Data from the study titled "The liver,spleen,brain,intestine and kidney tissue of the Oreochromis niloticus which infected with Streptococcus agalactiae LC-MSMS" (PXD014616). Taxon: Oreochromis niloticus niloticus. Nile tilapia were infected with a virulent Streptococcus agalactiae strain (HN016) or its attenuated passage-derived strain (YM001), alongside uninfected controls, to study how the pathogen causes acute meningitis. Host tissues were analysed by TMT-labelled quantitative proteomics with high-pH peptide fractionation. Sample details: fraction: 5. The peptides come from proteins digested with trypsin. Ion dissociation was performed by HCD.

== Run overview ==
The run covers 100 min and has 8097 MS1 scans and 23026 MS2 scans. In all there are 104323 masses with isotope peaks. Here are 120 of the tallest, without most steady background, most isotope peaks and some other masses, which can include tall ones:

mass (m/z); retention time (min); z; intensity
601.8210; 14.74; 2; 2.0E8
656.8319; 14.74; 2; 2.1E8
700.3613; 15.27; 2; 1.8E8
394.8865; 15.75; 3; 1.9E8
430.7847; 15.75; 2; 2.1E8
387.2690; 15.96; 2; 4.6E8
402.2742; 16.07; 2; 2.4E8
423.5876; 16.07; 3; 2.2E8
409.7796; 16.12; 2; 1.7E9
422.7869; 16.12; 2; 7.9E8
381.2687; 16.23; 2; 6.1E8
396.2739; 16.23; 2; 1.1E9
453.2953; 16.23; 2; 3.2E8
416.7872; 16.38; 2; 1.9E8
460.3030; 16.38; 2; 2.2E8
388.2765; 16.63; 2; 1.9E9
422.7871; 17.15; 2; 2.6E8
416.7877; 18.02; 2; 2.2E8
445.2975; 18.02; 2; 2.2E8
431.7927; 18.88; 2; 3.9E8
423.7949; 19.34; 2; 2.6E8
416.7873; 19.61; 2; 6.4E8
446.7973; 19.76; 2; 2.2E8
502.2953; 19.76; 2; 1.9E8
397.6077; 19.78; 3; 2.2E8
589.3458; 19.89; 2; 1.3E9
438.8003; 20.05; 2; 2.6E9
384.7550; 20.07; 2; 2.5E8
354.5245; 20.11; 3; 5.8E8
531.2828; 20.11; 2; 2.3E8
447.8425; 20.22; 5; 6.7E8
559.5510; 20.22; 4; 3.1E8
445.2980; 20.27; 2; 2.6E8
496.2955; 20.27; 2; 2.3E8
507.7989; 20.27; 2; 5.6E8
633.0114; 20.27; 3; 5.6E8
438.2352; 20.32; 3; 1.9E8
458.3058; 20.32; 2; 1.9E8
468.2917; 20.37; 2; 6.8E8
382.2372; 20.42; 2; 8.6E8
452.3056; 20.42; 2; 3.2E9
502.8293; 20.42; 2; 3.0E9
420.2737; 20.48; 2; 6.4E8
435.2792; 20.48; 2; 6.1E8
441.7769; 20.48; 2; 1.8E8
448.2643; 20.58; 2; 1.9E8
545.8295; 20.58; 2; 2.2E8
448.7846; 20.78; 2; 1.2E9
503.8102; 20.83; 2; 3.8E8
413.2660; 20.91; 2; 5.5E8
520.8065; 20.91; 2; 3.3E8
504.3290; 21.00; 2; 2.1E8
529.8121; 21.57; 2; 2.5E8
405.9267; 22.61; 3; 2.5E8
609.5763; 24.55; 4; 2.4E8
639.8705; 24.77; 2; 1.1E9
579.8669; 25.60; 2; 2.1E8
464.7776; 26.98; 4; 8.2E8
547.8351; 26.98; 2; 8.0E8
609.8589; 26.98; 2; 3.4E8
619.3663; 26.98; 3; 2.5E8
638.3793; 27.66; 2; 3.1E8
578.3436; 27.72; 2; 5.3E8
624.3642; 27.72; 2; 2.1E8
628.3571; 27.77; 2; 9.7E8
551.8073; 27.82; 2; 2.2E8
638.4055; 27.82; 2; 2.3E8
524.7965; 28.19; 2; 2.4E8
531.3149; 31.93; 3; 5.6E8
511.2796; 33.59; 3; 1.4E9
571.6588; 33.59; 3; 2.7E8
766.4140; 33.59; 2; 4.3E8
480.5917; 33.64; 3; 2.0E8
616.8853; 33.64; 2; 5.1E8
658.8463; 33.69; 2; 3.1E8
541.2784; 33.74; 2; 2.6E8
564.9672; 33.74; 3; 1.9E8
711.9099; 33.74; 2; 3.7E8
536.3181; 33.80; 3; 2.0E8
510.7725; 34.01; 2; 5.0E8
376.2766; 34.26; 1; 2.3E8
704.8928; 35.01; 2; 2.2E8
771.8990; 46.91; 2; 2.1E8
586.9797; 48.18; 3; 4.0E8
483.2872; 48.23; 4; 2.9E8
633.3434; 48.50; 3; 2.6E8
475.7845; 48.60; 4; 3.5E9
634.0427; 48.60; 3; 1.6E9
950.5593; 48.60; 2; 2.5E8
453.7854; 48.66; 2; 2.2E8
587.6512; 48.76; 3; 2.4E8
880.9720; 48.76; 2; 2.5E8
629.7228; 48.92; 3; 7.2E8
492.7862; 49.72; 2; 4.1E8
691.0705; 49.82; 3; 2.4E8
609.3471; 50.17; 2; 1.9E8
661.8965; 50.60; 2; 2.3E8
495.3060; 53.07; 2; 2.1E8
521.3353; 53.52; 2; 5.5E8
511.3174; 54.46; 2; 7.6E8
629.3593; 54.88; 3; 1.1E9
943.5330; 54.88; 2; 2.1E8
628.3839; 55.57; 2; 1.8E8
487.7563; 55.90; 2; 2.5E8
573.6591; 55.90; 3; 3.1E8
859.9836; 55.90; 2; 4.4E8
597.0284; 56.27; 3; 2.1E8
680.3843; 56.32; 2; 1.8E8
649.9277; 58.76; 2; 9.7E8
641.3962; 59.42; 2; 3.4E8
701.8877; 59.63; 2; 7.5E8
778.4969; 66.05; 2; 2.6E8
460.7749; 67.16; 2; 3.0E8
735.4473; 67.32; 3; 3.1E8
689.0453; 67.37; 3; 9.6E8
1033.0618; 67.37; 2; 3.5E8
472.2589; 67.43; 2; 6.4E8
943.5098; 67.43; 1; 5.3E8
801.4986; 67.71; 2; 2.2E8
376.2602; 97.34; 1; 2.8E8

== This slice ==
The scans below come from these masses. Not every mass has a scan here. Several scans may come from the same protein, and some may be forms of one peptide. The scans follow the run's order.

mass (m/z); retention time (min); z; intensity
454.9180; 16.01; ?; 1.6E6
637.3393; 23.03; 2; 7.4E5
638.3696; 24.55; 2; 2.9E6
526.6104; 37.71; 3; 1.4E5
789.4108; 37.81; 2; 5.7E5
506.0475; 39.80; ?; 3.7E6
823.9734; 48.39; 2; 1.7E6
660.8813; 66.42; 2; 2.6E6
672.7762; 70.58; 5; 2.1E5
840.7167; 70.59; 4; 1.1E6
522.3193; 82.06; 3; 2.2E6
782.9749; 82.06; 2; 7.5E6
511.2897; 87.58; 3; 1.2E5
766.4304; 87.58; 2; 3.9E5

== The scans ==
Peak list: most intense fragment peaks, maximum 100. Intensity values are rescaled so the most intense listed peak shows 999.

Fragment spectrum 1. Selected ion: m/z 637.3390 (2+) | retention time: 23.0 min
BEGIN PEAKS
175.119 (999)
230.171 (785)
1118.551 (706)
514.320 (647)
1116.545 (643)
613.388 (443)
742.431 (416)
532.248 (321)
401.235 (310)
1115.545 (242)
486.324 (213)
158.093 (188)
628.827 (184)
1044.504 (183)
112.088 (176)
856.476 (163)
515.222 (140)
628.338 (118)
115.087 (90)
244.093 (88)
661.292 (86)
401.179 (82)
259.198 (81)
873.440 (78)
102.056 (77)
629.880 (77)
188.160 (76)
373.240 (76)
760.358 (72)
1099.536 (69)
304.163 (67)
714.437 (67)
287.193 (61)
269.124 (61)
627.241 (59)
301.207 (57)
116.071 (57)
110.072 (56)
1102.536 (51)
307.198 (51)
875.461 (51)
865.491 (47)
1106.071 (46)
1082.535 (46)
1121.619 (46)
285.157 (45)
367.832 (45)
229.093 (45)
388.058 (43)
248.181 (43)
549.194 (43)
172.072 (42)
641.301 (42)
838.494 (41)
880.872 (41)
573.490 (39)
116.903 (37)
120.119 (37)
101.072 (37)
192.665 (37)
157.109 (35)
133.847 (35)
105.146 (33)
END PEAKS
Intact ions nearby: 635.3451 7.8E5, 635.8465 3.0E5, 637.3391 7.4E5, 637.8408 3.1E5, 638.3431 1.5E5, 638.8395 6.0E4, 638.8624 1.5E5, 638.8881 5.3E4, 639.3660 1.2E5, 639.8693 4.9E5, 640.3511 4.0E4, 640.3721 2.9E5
Top candidate: (tmt)-GNLVENNER, very strong, 99%
Peak assignments:
  175.119 y1
  230.171 cleaved tag
  514.320 b3
  613.388 b4
  742.431 b5
  532.248 y4
  401.235 b2
  486.324 a3
  158.093 y1-17
  628.827 parent-17^2
  112.088 immonium R-17
  856.476 b6
  515.222 y4-17
  628.338 parent-18^2
  244.093 internal EN
  661.292 y5
  401.179 y3-17
  259.198 a1
  873.440 y7
  102.056 immonium E
  373.240 a2
  760.358 y6
  304.163 y2
  714.437 a5
  287.193 b1
  1082.535 b8-17
  229.093 internal NN
  157.109 y1-18

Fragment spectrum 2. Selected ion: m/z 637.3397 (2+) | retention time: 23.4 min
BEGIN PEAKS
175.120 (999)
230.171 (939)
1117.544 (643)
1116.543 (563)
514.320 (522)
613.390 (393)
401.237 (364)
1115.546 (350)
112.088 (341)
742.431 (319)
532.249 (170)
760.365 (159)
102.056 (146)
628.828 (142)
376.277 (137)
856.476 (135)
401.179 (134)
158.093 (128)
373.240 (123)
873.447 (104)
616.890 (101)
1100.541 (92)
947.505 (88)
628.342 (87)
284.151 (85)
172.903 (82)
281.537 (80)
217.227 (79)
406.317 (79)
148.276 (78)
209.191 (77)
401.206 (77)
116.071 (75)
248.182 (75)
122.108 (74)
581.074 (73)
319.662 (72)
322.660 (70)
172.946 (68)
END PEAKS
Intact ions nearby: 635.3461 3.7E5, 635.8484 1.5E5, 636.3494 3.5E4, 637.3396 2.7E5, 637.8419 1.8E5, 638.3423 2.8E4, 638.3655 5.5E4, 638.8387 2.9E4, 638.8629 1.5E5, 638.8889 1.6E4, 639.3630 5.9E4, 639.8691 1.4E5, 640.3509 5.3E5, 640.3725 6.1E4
Same precursor as scan 1 and at about the same time. Shared peaks include scan 1's b3, b4, b5, b6, y1, y4, y6 and y7.
Top candidate: (tmt)-GNLVENNER, very strong, 99%
Peak assignments:
  175.120 y1
  230.171 cleaved tag
  514.320 b3
  613.390 b4
  401.237 b2
  112.088 immonium R-17
  742.431 b5
  532.249 y4
  760.365 y6
  102.056 immonium E
  628.828 parent-17^2
  856.476 b6
  401.179 y3-17
  158.093 y1-17
  373.240 a2
  873.447 y7
  628.342 parent-18^2

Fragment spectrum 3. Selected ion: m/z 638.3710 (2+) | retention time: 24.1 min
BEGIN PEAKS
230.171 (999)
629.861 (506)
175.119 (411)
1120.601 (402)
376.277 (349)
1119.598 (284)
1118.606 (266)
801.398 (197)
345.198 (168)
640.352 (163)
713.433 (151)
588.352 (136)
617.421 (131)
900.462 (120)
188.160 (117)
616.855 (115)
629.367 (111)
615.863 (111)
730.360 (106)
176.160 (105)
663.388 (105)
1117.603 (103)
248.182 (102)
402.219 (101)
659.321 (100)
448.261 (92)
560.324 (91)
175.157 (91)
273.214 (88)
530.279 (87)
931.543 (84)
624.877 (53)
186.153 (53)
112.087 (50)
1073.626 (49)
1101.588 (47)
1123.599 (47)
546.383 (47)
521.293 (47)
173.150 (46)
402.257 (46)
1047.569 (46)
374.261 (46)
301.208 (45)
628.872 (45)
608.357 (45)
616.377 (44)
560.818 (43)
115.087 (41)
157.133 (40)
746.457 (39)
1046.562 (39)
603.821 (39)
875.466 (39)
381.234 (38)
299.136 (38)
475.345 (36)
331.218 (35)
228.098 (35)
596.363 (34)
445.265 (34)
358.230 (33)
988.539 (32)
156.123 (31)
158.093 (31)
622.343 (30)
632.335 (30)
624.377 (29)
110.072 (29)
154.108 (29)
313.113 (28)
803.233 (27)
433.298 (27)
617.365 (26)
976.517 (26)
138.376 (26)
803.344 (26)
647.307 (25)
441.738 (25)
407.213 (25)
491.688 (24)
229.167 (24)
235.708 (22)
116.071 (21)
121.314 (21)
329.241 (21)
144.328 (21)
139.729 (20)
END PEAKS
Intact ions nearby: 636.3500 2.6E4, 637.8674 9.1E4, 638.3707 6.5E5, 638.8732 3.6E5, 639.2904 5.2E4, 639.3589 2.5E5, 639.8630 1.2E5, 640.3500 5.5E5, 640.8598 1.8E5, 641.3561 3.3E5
Top candidate: (tmt)-DGQEAAVK(tmt), very strong, 99%
Peak assignments:
  230.171 cleaved tag
  629.861 parent-17^2
  376.277 y1
  801.398 b6
  345.198 b1
  617.421 y4
  900.462 b7
  629.367 parent-18^2
  730.360 b5
  402.219 b2
  659.321 b4
  530.279 b3
  931.543 y7
  546.383 y3
  746.457 y5
  475.345 y2

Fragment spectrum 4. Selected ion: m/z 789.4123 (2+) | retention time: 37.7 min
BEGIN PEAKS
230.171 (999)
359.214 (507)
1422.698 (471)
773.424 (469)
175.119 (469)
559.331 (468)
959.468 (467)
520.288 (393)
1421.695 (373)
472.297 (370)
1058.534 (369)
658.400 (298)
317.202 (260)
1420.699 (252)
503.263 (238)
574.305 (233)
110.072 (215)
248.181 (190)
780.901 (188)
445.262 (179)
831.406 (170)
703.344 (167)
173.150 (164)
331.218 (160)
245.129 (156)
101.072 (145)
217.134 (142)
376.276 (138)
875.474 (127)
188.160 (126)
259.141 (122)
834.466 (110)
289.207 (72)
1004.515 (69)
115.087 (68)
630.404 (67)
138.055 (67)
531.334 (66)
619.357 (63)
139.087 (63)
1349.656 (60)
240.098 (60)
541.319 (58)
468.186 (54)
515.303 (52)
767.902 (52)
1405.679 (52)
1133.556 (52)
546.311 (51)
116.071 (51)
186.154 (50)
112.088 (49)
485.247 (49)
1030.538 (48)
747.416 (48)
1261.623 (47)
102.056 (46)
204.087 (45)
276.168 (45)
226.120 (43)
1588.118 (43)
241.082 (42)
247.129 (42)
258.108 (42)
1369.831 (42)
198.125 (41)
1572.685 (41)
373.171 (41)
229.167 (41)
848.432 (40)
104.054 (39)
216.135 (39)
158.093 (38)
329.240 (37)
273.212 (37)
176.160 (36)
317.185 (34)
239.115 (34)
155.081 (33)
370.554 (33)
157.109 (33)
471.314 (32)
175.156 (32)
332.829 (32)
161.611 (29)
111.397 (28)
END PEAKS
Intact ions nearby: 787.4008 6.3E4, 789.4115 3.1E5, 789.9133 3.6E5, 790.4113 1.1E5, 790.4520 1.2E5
Top candidate: (tmt)-SQEEQQVPFTR, very strong, 99%
Peak assignments:
  230.171 cleaved tag
  175.119 y1
  959.468 b6
  520.288 y4
  1058.534 b7
  317.202 b1
  503.263 y4-17
  574.305 b3
  780.901 parent-17^2
  445.262 b2
  831.406 b5
  703.344 b4
  101.072 immonium Q
  875.474 y7
  259.141 y2-17
  289.207 a1
  1004.515 y8
  619.357 y5
  1133.556 y9
  546.311 a3
  112.088 immonium R-17
  1030.538 a7
  747.416 y6
  1261.623 y10
  102.056 immonium E
  276.168 y2
  158.093 y1-17
  157.109 y1-18

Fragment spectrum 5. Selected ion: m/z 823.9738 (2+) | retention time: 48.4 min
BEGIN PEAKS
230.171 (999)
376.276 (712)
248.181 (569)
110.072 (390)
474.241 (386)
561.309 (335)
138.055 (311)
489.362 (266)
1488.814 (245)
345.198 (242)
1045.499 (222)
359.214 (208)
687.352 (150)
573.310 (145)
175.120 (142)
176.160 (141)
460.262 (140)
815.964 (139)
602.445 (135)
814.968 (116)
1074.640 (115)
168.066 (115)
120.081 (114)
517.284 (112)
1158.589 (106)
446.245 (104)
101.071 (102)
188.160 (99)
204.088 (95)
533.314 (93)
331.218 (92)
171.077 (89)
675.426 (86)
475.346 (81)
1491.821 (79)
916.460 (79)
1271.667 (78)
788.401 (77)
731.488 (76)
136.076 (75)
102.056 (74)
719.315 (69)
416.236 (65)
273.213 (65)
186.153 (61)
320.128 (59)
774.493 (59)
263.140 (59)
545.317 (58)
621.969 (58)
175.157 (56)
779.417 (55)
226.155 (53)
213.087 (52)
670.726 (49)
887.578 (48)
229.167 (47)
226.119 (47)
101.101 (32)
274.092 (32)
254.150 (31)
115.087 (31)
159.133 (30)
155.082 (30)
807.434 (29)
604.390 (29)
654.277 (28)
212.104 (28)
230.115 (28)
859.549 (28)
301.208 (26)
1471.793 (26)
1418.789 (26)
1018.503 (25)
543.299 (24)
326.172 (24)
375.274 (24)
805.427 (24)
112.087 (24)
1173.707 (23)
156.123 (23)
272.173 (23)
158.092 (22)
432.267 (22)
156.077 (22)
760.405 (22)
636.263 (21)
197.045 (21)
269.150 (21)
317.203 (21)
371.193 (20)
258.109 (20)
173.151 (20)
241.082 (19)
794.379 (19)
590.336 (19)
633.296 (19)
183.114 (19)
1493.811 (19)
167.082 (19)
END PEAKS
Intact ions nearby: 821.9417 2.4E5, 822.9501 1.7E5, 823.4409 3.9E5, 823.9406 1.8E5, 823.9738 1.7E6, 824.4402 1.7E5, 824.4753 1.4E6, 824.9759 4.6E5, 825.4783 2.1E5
Top candidate: (tmt)-DEVNTQEIIK(tmt), very strong, 99%
Peak assignments:
  230.171 cleaved tag
  376.276 y1
  474.241 b2
  489.362 y2
  345.198 b1
  1045.499 b7
  687.352 b4
  573.310 b3
  602.445 y3
  814.968 parent-18^2
  1074.640 y7
  1158.589 b8
  446.245 a2
  101.071 immonium Q
  916.460 b6
  1271.667 b9
  788.401 b5
  731.488 y4
  102.056 immonium E
  545.317 a3
  859.549 y5
  1173.707 y8
  760.405 a5
  317.203 a1
  371.193 internal QEI

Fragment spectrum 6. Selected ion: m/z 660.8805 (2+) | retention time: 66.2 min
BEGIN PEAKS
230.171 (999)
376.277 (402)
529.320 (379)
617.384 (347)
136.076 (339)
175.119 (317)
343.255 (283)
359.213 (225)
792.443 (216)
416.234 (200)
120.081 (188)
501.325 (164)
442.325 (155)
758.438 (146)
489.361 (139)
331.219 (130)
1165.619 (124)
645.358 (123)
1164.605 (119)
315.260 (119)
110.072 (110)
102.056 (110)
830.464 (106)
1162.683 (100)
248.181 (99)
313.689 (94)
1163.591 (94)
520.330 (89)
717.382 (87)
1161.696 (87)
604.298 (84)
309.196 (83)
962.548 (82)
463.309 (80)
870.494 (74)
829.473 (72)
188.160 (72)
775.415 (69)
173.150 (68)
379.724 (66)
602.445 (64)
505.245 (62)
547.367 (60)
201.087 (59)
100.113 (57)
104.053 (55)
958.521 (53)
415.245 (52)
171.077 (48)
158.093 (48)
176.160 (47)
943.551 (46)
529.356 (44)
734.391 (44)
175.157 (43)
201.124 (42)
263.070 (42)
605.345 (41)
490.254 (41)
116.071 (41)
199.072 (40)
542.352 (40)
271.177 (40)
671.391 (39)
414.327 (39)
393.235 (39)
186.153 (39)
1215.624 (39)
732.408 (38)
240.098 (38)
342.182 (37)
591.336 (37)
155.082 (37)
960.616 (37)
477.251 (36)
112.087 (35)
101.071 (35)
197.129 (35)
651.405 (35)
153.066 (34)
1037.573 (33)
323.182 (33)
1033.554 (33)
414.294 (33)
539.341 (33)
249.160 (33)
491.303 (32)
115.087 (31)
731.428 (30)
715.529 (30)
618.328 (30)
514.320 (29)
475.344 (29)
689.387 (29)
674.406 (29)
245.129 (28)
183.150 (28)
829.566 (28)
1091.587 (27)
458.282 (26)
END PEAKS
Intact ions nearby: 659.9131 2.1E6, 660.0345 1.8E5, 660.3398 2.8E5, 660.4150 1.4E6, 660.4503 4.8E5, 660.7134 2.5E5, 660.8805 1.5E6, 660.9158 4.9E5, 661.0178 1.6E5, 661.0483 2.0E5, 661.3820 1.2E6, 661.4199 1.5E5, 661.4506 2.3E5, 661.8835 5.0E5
Top candidate: (tmt)-EGIPPFYIR, weak, 60% or other, weak, 40%
Peak assignments:
  230.171 cleaved tag
  529.320 b3
  136.076 immonium Y
  175.119 y1
  359.213 b1
  792.443 y6
  416.234 b2
  120.081 immonium F
  501.325 a3
  331.219 a1
  102.056 immonium E
  962.548 y8
  870.494 b6
  775.415 y6-17
  505.245 internal PPFY
  158.093 y1-17
  271.177 y2-17
  342.182 internal PPF
  112.087 immonium R-17
  1033.554 b7
  618.328 internal PPFYI

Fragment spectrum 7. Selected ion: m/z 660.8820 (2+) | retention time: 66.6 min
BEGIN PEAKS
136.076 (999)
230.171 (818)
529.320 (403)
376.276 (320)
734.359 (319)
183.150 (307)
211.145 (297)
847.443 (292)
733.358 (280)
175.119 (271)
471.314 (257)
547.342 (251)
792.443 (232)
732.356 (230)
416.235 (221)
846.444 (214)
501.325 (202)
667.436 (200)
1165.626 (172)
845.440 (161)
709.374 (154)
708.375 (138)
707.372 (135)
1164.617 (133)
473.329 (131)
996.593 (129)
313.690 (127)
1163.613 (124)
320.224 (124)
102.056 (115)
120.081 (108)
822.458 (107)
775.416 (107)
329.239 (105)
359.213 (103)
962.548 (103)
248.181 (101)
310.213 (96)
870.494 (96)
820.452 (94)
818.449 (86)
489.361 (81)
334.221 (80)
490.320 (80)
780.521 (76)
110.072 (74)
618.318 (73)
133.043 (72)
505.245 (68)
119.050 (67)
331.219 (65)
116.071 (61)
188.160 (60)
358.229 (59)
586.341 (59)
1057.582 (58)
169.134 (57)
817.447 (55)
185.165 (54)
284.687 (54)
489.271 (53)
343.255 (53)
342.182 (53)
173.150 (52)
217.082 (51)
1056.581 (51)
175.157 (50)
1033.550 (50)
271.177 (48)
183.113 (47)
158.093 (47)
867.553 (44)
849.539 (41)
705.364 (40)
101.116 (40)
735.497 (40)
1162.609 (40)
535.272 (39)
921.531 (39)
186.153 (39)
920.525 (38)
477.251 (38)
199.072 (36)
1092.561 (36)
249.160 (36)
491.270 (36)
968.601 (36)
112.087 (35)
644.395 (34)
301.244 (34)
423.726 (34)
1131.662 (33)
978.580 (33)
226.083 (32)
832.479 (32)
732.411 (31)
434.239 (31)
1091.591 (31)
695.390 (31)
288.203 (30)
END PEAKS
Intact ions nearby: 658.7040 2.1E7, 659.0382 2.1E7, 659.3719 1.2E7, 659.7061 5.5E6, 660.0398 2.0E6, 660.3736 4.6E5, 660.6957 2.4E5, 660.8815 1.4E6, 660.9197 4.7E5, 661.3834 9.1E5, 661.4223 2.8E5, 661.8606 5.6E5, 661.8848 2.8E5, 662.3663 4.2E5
Top candidate: (tmt)-EGIPPFYIR, strong, 85% or other, very weak, 15%
Peak assignments:
  136.076 immonium Y
  230.171 cleaved tag
  529.320 b3
  175.119 y1
  792.443 y6
  416.235 b2
  501.325 a3
  102.056 immonium E
  120.081 immonium F
  775.416 y6-17
  359.213 b1
  962.548 y8
  870.494 b6
  505.245 internal PPFY
  331.219 a1
  342.182 internal PPF
  1033.550 b7
  271.177 y2-17
  158.093 y1-17
  112.087 immonium R-17
  434.239 y3-17
  695.390 y5
  288.203 y2

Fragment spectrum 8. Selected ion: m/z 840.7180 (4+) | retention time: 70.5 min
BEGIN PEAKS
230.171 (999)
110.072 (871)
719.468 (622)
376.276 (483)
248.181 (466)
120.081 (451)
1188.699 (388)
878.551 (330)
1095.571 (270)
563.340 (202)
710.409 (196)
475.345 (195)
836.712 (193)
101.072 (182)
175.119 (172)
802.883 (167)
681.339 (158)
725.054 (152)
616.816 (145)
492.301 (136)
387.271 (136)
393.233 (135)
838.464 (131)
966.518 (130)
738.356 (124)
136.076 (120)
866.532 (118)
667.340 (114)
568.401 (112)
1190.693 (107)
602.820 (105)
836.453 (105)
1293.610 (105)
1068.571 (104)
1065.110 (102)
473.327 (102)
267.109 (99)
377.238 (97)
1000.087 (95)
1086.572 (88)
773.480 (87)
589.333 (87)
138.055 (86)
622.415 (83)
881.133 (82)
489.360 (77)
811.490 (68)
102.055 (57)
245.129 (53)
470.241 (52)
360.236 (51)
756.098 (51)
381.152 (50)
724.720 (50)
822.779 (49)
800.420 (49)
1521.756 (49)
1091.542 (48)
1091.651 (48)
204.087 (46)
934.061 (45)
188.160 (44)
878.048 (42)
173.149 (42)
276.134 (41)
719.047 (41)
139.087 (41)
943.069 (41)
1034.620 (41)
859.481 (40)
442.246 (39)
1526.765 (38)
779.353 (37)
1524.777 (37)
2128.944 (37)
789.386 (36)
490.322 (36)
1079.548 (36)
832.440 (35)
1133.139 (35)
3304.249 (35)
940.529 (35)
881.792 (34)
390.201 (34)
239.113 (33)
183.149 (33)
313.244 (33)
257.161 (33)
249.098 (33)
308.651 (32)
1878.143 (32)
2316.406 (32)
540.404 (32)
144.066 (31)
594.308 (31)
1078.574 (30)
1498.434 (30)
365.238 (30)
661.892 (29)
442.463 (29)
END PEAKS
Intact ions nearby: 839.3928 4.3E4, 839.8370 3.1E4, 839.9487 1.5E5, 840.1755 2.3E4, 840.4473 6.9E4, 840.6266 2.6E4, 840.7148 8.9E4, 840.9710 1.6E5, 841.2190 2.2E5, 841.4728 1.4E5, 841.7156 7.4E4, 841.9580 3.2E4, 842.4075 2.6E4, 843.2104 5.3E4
Top candidate: (tmt)-YVAFQQEHENEPLK(tmt)PGPAFPFVK(tmt), very strong, 99%
Peak assignments:
  230.171 cleaved tag
  110.072 immonium H
  719.468 y4
  376.276 y1
  120.081 immonium F
  1188.699 y9
  878.551 y12^2
  1095.571 b7
  563.340 b3
  710.409 b4
  475.345 y2
  101.072 immonium Q
  802.883 b11^2
  681.339 b9^2
  616.816 b8^2
  492.301 b2
  393.233 b1
  838.464 b5
  966.518 b6
  738.356 b10^2
  136.076 immonium Y
  866.532 y5
  568.401 internal PLK(tmt)
  836.453 parent-17^4
  267.109 internal EH
  1000.087 y14^2
  1086.572 b14^2
  773.480 y10^2
  622.415 y3
  881.133 b19^3
  102.055 immonium E
  245.129 internal FP
  470.241 internal PGPAF
  360.236 y4^2
  381.152 internal HEN
  724.720 b14^3
  1091.651 y8
  934.061 y13-18^2
  276.134 internal FQ
  943.069 y13^2
  1034.620 y7
  1133.139 y16^2
  239.113 internal EH-28
  249.098 internal EH-18
  365.238 a1

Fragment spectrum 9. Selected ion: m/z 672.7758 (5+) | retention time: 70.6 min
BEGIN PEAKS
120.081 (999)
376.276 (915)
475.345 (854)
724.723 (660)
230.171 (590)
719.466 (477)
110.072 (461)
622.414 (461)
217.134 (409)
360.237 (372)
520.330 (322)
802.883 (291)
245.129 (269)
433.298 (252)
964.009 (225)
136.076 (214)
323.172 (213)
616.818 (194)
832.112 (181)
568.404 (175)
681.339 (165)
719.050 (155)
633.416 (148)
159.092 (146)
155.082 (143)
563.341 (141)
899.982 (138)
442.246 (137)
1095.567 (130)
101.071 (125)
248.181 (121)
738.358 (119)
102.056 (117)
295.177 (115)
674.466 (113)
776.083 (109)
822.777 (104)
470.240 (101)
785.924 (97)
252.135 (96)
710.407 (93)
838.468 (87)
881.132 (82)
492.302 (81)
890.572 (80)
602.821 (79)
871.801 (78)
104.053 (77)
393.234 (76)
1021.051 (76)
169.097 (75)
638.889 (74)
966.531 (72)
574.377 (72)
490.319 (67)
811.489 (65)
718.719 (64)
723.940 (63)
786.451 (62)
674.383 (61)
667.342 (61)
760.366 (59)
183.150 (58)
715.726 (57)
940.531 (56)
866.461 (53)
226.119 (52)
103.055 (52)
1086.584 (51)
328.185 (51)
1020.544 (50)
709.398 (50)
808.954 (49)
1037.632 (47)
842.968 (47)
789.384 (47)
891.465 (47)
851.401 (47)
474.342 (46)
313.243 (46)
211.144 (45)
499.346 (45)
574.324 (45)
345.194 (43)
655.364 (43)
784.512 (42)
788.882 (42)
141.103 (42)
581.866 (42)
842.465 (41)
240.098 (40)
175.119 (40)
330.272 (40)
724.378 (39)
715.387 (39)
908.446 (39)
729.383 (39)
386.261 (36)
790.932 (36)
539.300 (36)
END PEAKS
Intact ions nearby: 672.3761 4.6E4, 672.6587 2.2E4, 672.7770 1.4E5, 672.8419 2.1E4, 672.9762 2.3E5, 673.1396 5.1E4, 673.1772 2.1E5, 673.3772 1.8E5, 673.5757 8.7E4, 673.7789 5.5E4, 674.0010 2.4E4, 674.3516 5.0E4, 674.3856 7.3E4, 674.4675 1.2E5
Same neutral mass as scan 8, in a different charge state and at about the same time. Recurring here: scan 8's b14^2, b14^3, b19^3, y1, y2, y3, y4 and y4^2.
Top candidate: (tmt)-YVAFQQEHENEPLK(tmt)PGPAFPFVK(tmt), very strong, 99%
Peak assignments:
  120.081 immonium F
  376.276 y1
  475.345 y2
  724.723 b14^3
  230.171 cleaved tag
  719.466 y4
  110.072 immonium H
  622.414 y3
  217.134 internal FP-28
  360.237 y4^2
  802.883 b11^2
  245.129 internal FP
  136.076 immonium Y
  323.172 internal PGPA
  616.818 b8^2
  832.112 b18^3
  568.404 internal PLK(tmt)
  681.339 b9^2
  155.082 internal PG
  563.341 b3
  1095.567 b7
  101.071 immonium Q
  738.358 b10^2
  102.056 immonium E
  776.083 b16^3
  470.240 internal PGPAF
  252.135 internal PGP
  710.407 b4
  838.468 b5
  881.132 b19^3
  492.302 b2
  393.234 b1
  169.097 internal PA
  966.531 b6
  183.150 internal PL-28
  226.119 internal GPA
  1086.584 b14^2
  851.401 b12^2
  211.144 internal PL
  141.103 internal PA-28

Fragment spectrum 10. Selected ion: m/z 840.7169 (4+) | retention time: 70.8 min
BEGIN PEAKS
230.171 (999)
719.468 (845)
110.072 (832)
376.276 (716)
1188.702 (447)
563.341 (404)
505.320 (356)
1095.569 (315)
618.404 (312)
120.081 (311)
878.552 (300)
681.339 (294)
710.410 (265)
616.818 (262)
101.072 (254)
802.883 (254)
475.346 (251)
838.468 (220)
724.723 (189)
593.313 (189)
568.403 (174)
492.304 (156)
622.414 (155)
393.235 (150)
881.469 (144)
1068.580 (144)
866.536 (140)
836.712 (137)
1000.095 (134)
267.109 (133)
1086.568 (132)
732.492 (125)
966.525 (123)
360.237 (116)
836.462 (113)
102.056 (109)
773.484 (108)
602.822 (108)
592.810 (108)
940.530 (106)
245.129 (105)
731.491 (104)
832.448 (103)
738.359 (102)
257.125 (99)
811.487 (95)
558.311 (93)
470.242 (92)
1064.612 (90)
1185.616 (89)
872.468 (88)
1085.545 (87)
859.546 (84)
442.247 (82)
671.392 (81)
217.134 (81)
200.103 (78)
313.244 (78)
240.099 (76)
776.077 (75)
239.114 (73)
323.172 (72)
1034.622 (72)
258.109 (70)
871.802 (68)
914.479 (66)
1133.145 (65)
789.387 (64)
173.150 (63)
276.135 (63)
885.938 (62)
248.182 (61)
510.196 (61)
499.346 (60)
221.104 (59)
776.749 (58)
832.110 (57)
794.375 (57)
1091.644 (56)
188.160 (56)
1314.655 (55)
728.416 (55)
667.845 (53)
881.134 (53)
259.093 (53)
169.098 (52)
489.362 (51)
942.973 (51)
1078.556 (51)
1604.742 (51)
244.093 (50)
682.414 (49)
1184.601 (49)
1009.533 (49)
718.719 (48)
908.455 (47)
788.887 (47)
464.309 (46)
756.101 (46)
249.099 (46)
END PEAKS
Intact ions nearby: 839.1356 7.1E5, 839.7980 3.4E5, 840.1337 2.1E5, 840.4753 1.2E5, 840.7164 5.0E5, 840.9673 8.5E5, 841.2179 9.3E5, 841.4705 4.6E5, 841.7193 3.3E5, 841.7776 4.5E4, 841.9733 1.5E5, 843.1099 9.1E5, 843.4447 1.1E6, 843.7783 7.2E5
Same neutral mass as scan 9, at another charge and at about the same time. Shared peaks include that scan's b16^3, b18^3, b19^3, y1, y2, y3, y4 and y4^2.
Top candidate: (tmt)-YVAFQQEHENEPLK(tmt)PGPAFPFVK(tmt), very strong, 99%
Peak assignments:
  230.171 cleaved tag
  719.468 y4
  110.072 immonium H
  376.276 y1
  1188.702 y9
  563.341 b3
  1095.569 b7
  120.081 immonium F
  878.552 y12^2
  681.339 b9^2
  710.410 b4
  616.818 b8^2
  101.072 immonium Q
  802.883 b11^2
  475.346 y2
  838.468 b5
  724.723 b14^3
  568.403 internal PLK(tmt)
  492.304 b2
  622.414 y3
  393.235 b1
  881.469 b19^3+i
  866.536 y5
  836.712 parent-17^4+i
  1000.095 y14^2
  267.109 internal EH
  966.525 b6
  360.237 y4^2
  836.462 parent-17^4
  102.056 immonium E
  773.484 y10^2
  245.129 internal FP
  832.448 b18^3+i
  738.359 b10^2
  257.125 internal QQ
  470.242 internal PGPAF
  1064.612 y15^2
  217.134 internal FP-28
  240.099 internal QE-18
  776.077 b16^3
  239.114 internal EH-28
  323.172 internal PGPA
  1034.622 y7
  258.109 internal QE
  1133.145 y16^2
  276.135 internal FQ
  510.196 internal EHEN
  832.110 b18^3
  794.375 b11-17^2
  1091.644 y8
  881.134 b19^3
  169.098 internal PA
  244.093 internal EN
  682.414 a4
  464.309 a2
  249.099 internal EH-18

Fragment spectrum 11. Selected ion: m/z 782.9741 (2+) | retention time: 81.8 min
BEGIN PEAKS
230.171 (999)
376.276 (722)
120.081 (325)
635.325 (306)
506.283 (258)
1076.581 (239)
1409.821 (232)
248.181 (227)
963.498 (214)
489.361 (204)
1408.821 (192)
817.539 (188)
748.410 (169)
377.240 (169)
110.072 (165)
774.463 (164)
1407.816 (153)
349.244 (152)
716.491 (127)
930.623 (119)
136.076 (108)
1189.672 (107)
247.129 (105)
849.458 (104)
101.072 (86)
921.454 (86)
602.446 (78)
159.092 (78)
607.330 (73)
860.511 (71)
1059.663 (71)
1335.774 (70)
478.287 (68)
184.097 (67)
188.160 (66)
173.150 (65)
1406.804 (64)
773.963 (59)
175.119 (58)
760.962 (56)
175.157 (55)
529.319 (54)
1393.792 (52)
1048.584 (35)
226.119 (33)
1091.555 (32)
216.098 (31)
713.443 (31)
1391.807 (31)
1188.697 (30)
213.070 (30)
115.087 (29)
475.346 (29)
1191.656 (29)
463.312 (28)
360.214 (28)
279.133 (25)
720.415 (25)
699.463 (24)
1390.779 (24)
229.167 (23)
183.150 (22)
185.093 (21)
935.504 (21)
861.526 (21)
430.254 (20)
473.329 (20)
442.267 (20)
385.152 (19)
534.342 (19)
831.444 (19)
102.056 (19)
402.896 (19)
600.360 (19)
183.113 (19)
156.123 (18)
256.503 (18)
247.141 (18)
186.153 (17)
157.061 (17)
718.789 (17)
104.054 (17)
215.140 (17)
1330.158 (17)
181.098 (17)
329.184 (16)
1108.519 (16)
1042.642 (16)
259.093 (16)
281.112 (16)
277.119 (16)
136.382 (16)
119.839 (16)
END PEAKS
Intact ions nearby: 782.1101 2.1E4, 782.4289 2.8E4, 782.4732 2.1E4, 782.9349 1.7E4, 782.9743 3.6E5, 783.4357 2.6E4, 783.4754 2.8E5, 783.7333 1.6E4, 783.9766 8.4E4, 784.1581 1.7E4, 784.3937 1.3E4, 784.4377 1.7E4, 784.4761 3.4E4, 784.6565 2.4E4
Top candidate: (tmt)-FEELTNLIK(tmt), very strong, 99%
Peak assignments:
  230.171 cleaved tag
  376.276 y1
  120.081 immonium F
  635.325 b3
  506.283 b2
  1076.581 b7
  963.498 b6
  489.361 y2
  817.539 y5
  748.410 b4
  377.240 b1
  774.463 parent-17^2
  349.244 a1
  716.491 y4
  930.623 y6
  1189.672 b8
  849.458 b5
  602.446 y3
  607.330 a3
  1059.663 y7
  478.287 a2
  773.963 parent-18^2
  1048.584 a7
  216.098 internal TN
  1188.697 y8
  720.415 a4
  699.463 y4-17
  935.504 a6
  442.267 internal LTNL
  831.444 b5-18
  102.056 immonium E
  215.140 internal LT
  329.184 internal LTN
  1042.642 y7-17
  259.093 internal EE

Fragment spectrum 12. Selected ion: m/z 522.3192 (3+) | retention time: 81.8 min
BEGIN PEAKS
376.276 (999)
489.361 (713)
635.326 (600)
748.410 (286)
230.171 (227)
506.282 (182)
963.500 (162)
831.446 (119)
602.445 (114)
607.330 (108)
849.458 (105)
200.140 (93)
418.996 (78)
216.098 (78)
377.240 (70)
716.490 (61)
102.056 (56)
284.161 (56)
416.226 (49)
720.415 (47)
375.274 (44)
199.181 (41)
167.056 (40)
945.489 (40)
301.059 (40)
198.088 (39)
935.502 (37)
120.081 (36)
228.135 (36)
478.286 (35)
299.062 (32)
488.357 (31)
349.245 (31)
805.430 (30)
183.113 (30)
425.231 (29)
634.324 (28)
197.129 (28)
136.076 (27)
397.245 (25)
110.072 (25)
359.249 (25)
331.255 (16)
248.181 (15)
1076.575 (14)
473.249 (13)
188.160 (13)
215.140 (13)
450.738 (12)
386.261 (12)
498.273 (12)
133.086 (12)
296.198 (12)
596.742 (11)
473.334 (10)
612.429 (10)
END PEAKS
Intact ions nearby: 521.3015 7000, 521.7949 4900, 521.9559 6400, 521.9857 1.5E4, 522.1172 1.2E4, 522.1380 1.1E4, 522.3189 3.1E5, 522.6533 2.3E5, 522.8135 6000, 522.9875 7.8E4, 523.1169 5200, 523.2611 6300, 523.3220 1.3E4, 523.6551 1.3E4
Same neutral mass as scan 11, at another charge and at about the same time. Shared peaks include scan 11's b3, b4, b5, b6, y1, y2, y3 and y4.
Top candidate: (tmt)-FEELTNLIK(tmt), very strong, 99%
Peak assignments:
  376.276 y1
  489.361 y2
  635.326 b3
  748.410 b4
  230.171 cleaved tag
  506.282 b2
  963.500 b6
  831.446 b5-18
  602.445 y3
  607.330 a3
  849.458 b5
  200.140 internal NL-28
  216.098 internal TN
  377.240 b1
  716.490 y4
  102.056 immonium E
  720.415 a4
  945.489 b6-18
  198.088 internal TN-18
  935.502 a6
  120.081 immonium F
  228.135 internal NL
  478.286 a2
  349.245 a1
  197.129 internal LT-18
  359.249 y1-17
  215.140 internal LT

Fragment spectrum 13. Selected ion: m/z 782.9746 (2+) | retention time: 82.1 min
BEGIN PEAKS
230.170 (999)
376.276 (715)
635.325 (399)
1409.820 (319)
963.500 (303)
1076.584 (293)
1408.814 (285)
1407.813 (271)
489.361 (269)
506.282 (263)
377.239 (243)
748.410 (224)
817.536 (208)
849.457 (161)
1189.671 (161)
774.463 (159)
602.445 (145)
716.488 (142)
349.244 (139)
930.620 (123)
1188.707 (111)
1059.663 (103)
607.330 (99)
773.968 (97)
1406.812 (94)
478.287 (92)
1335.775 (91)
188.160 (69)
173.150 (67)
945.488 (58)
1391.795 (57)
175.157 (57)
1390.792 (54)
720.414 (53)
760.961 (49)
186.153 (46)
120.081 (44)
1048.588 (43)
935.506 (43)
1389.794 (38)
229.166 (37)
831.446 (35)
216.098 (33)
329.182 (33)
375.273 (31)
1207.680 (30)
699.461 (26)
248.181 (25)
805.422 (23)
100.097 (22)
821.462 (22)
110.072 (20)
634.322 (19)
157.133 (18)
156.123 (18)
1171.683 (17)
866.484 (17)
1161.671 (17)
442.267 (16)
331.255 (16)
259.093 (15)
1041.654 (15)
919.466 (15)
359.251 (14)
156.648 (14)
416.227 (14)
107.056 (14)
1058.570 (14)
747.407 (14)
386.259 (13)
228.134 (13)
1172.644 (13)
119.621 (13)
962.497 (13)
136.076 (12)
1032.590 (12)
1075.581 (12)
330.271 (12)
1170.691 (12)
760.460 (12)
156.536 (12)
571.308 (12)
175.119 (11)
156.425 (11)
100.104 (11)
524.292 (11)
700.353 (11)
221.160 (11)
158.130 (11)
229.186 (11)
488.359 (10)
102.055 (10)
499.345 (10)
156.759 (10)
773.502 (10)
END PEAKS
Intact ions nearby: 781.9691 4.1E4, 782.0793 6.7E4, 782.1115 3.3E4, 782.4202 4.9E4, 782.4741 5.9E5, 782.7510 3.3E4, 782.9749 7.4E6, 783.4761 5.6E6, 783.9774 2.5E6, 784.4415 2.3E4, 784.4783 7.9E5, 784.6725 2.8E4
Same precursor as scan 11 and at about the same time. Shared peaks include scan 11's y1, y2, y3, y4, y5, y6, y7 and y8.
Top candidate: (tmt)-FEELTNLIK(tmt), very strong, 99%
Peak assignments:
  230.170 cleaved tag
  376.276 y1
  635.325 b3
  963.500 b6
  1076.584 b7
  489.361 y2
  506.282 b2
  377.239 b1
  748.410 b4
  817.536 y5
  849.457 b5
  1189.671 b8
  774.463 parent-17^2
  602.445 y3
  716.488 y4
  349.244 a1
  930.620 y6
  1188.707 y8
  1059.663 y7
  607.330 a3
  773.968 parent-18^2
  478.287 a2
  945.488 b6-18
  720.414 a4
  120.081 immonium F
  1048.588 a7
  935.506 a6
  831.446 b5-18
  216.098 internal TN
  329.182 internal LTN
  699.461 y4-17
  821.462 a5
  1171.683 y8-17
  1161.671 a8
  442.267 internal LTNL
  259.093 internal EE
  1041.654 y7-18
  359.251 y1-17
  1058.570 b7-18
  228.134 internal NL
  1172.644 b8-17
  1170.691 y8-18
  102.055 immonium E

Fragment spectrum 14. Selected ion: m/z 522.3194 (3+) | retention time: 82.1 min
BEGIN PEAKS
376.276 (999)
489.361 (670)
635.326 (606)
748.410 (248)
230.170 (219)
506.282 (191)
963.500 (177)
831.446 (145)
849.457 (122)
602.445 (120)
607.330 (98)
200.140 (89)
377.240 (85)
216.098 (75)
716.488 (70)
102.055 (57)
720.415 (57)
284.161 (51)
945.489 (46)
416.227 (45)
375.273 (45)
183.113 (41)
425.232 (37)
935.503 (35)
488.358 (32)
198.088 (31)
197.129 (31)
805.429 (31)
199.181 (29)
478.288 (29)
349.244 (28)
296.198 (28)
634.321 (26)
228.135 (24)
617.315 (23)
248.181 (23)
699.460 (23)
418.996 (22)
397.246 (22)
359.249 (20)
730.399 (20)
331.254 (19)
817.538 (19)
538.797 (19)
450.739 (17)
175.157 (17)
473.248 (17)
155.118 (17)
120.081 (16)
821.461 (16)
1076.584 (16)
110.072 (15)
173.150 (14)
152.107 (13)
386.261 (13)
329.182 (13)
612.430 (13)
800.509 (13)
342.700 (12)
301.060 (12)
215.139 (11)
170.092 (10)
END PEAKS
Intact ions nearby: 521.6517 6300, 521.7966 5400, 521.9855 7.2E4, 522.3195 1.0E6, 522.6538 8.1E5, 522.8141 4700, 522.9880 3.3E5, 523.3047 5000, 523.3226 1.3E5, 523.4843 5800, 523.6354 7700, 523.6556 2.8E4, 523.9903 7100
The same precursor as scan 12 and at about the same time. The peaks in common include that scan's b3, b4, b5, b6, y1, y2, y3 and y4.
Top candidate: (tmt)-FEELTNLIK(tmt), very strong, 99%
Peak assignments:
  376.276 y1
  489.361 y2
  635.326 b3
  748.410 b4
  230.170 cleaved tag
  506.282 b2
  963.500 b6
  831.446 b5-18
  849.457 b5
  602.445 y3
  607.330 a3
  200.140 internal NL-28
  377.240 b1
  216.098 internal TN
  716.488 y4
  102.055 immonium E
  720.415 a4
  945.489 b6-18
  935.503 a6
  198.088 internal TN-18
  197.129 internal LT-18
  478.288 a2
  349.244 a1
  228.135 internal NL
  617.315 b3-18
  699.460 y4-17
  359.249 y1-17
  730.399 b4-18
  817.538 y5
  120.081 immonium F
  821.461 a5
  1076.584 b7
  329.182 internal LTN
  800.509 y5-17
  215.139 internal LT

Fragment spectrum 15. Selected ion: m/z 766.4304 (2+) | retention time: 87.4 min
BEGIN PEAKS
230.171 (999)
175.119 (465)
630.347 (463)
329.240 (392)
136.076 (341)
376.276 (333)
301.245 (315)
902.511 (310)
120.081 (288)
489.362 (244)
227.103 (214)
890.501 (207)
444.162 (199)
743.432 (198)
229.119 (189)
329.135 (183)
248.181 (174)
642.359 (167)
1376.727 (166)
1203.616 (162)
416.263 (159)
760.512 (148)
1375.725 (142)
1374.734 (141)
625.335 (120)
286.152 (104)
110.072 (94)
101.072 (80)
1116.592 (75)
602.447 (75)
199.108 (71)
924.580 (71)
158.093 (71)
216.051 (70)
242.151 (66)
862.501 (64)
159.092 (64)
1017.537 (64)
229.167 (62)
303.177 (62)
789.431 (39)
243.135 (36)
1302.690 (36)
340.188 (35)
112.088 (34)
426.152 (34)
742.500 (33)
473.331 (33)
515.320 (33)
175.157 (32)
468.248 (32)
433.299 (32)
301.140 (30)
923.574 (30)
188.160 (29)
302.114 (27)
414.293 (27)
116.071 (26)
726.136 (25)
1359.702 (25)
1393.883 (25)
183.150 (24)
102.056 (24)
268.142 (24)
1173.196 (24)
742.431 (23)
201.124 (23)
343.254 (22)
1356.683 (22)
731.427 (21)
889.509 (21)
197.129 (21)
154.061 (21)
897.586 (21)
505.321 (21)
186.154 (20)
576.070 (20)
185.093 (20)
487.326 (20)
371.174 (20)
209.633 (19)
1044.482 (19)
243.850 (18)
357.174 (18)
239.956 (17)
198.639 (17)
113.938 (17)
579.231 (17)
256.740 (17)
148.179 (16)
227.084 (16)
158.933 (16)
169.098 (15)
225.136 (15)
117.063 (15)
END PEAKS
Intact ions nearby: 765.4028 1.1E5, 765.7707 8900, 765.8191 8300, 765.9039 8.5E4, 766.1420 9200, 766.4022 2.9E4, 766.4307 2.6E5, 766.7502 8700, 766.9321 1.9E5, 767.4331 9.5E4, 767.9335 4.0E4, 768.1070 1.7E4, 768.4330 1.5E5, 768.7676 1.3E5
Top candidate: (tmt)-VWDLFPEIQR, very strong, 99%
Peak assignments:
  230.171 cleaved tag
  175.119 y1
  630.347 b3
  329.240 b1
  301.245 a1
  902.511 y7
  120.081 immonium F
  227.103 internal PE
  890.501 b5
  743.432 b4
  229.119 internal DL
  642.359 y5
  1203.616 y9
  416.263 y3
  625.335 y5-17
  286.152 y2-17
  101.072 immonium Q
  1116.592 b7
  199.108 internal PE-28
  158.093 y1-17
  242.151 internal IQ
  862.501 a5
  159.092 immonium W
  1017.537 y8
  303.177 y2
  789.431 y6
  243.135 internal EI
  340.188 internal PEI
  112.088 immonium R-17
  515.320 b2
  468.248 internal PEIQ
  302.114 internal WD
  102.056 immonium E
  201.124 internal DL-28
  487.326 a2

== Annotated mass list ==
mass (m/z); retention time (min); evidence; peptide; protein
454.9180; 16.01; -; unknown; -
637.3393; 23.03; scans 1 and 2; (tmt)-GNLVENNER; EIF3C
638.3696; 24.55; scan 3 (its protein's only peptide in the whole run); (tmt)-DGQEAAVK(tmt); Retinoblastoma binding protein 6 (I3J5P1) (rests on one peptide)
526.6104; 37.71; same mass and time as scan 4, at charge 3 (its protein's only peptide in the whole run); (tmt)-SQEEQQVPFTR; XRCC1 (rests on one peptide)
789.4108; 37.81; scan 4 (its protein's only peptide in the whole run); (tmt)-SQEEQQVPFTR; XRCC1 (rests on one peptide)
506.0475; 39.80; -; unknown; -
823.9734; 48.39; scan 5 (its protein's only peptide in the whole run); (tmt)-DEVNTQEIIK(tmt); MTHFS (rests on one peptide)
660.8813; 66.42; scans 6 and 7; (tmt)-EGIPPFYIR; EIF3C
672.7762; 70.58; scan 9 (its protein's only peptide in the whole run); (tmt)-YVAFQQEHENEPLK(tmt)PGPAFPFVK(tmt); nt5c1bb (rests on one peptide)
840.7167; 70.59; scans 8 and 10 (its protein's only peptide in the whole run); (tmt)-YVAFQQEHENEPLK(tmt)PGPAFPFVK(tmt); nt5c1bb (rests on one peptide)
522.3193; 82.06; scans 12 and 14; (tmt)-FEELTNLIK(tmt); EIF3C
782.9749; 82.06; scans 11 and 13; (tmt)-FEELTNLIK(tmt); EIF3C
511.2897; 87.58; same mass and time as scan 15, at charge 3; (tmt)-VWDLFPEIQR; EIF3C
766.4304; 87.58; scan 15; (tmt)-VWDLFPEIQR; EIF3C

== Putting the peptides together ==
- Scans 1, 2, 7, 11, 12, 13, 14 and 15: 4 peptides of Eukaryotic translation initiation factor 3 subunit C (EIF3C, A0A669F2X2). These scans cover residues 55-63, 98-106, 691-700 and 790-798 of its 847 residues. Scan 6 may belong here too.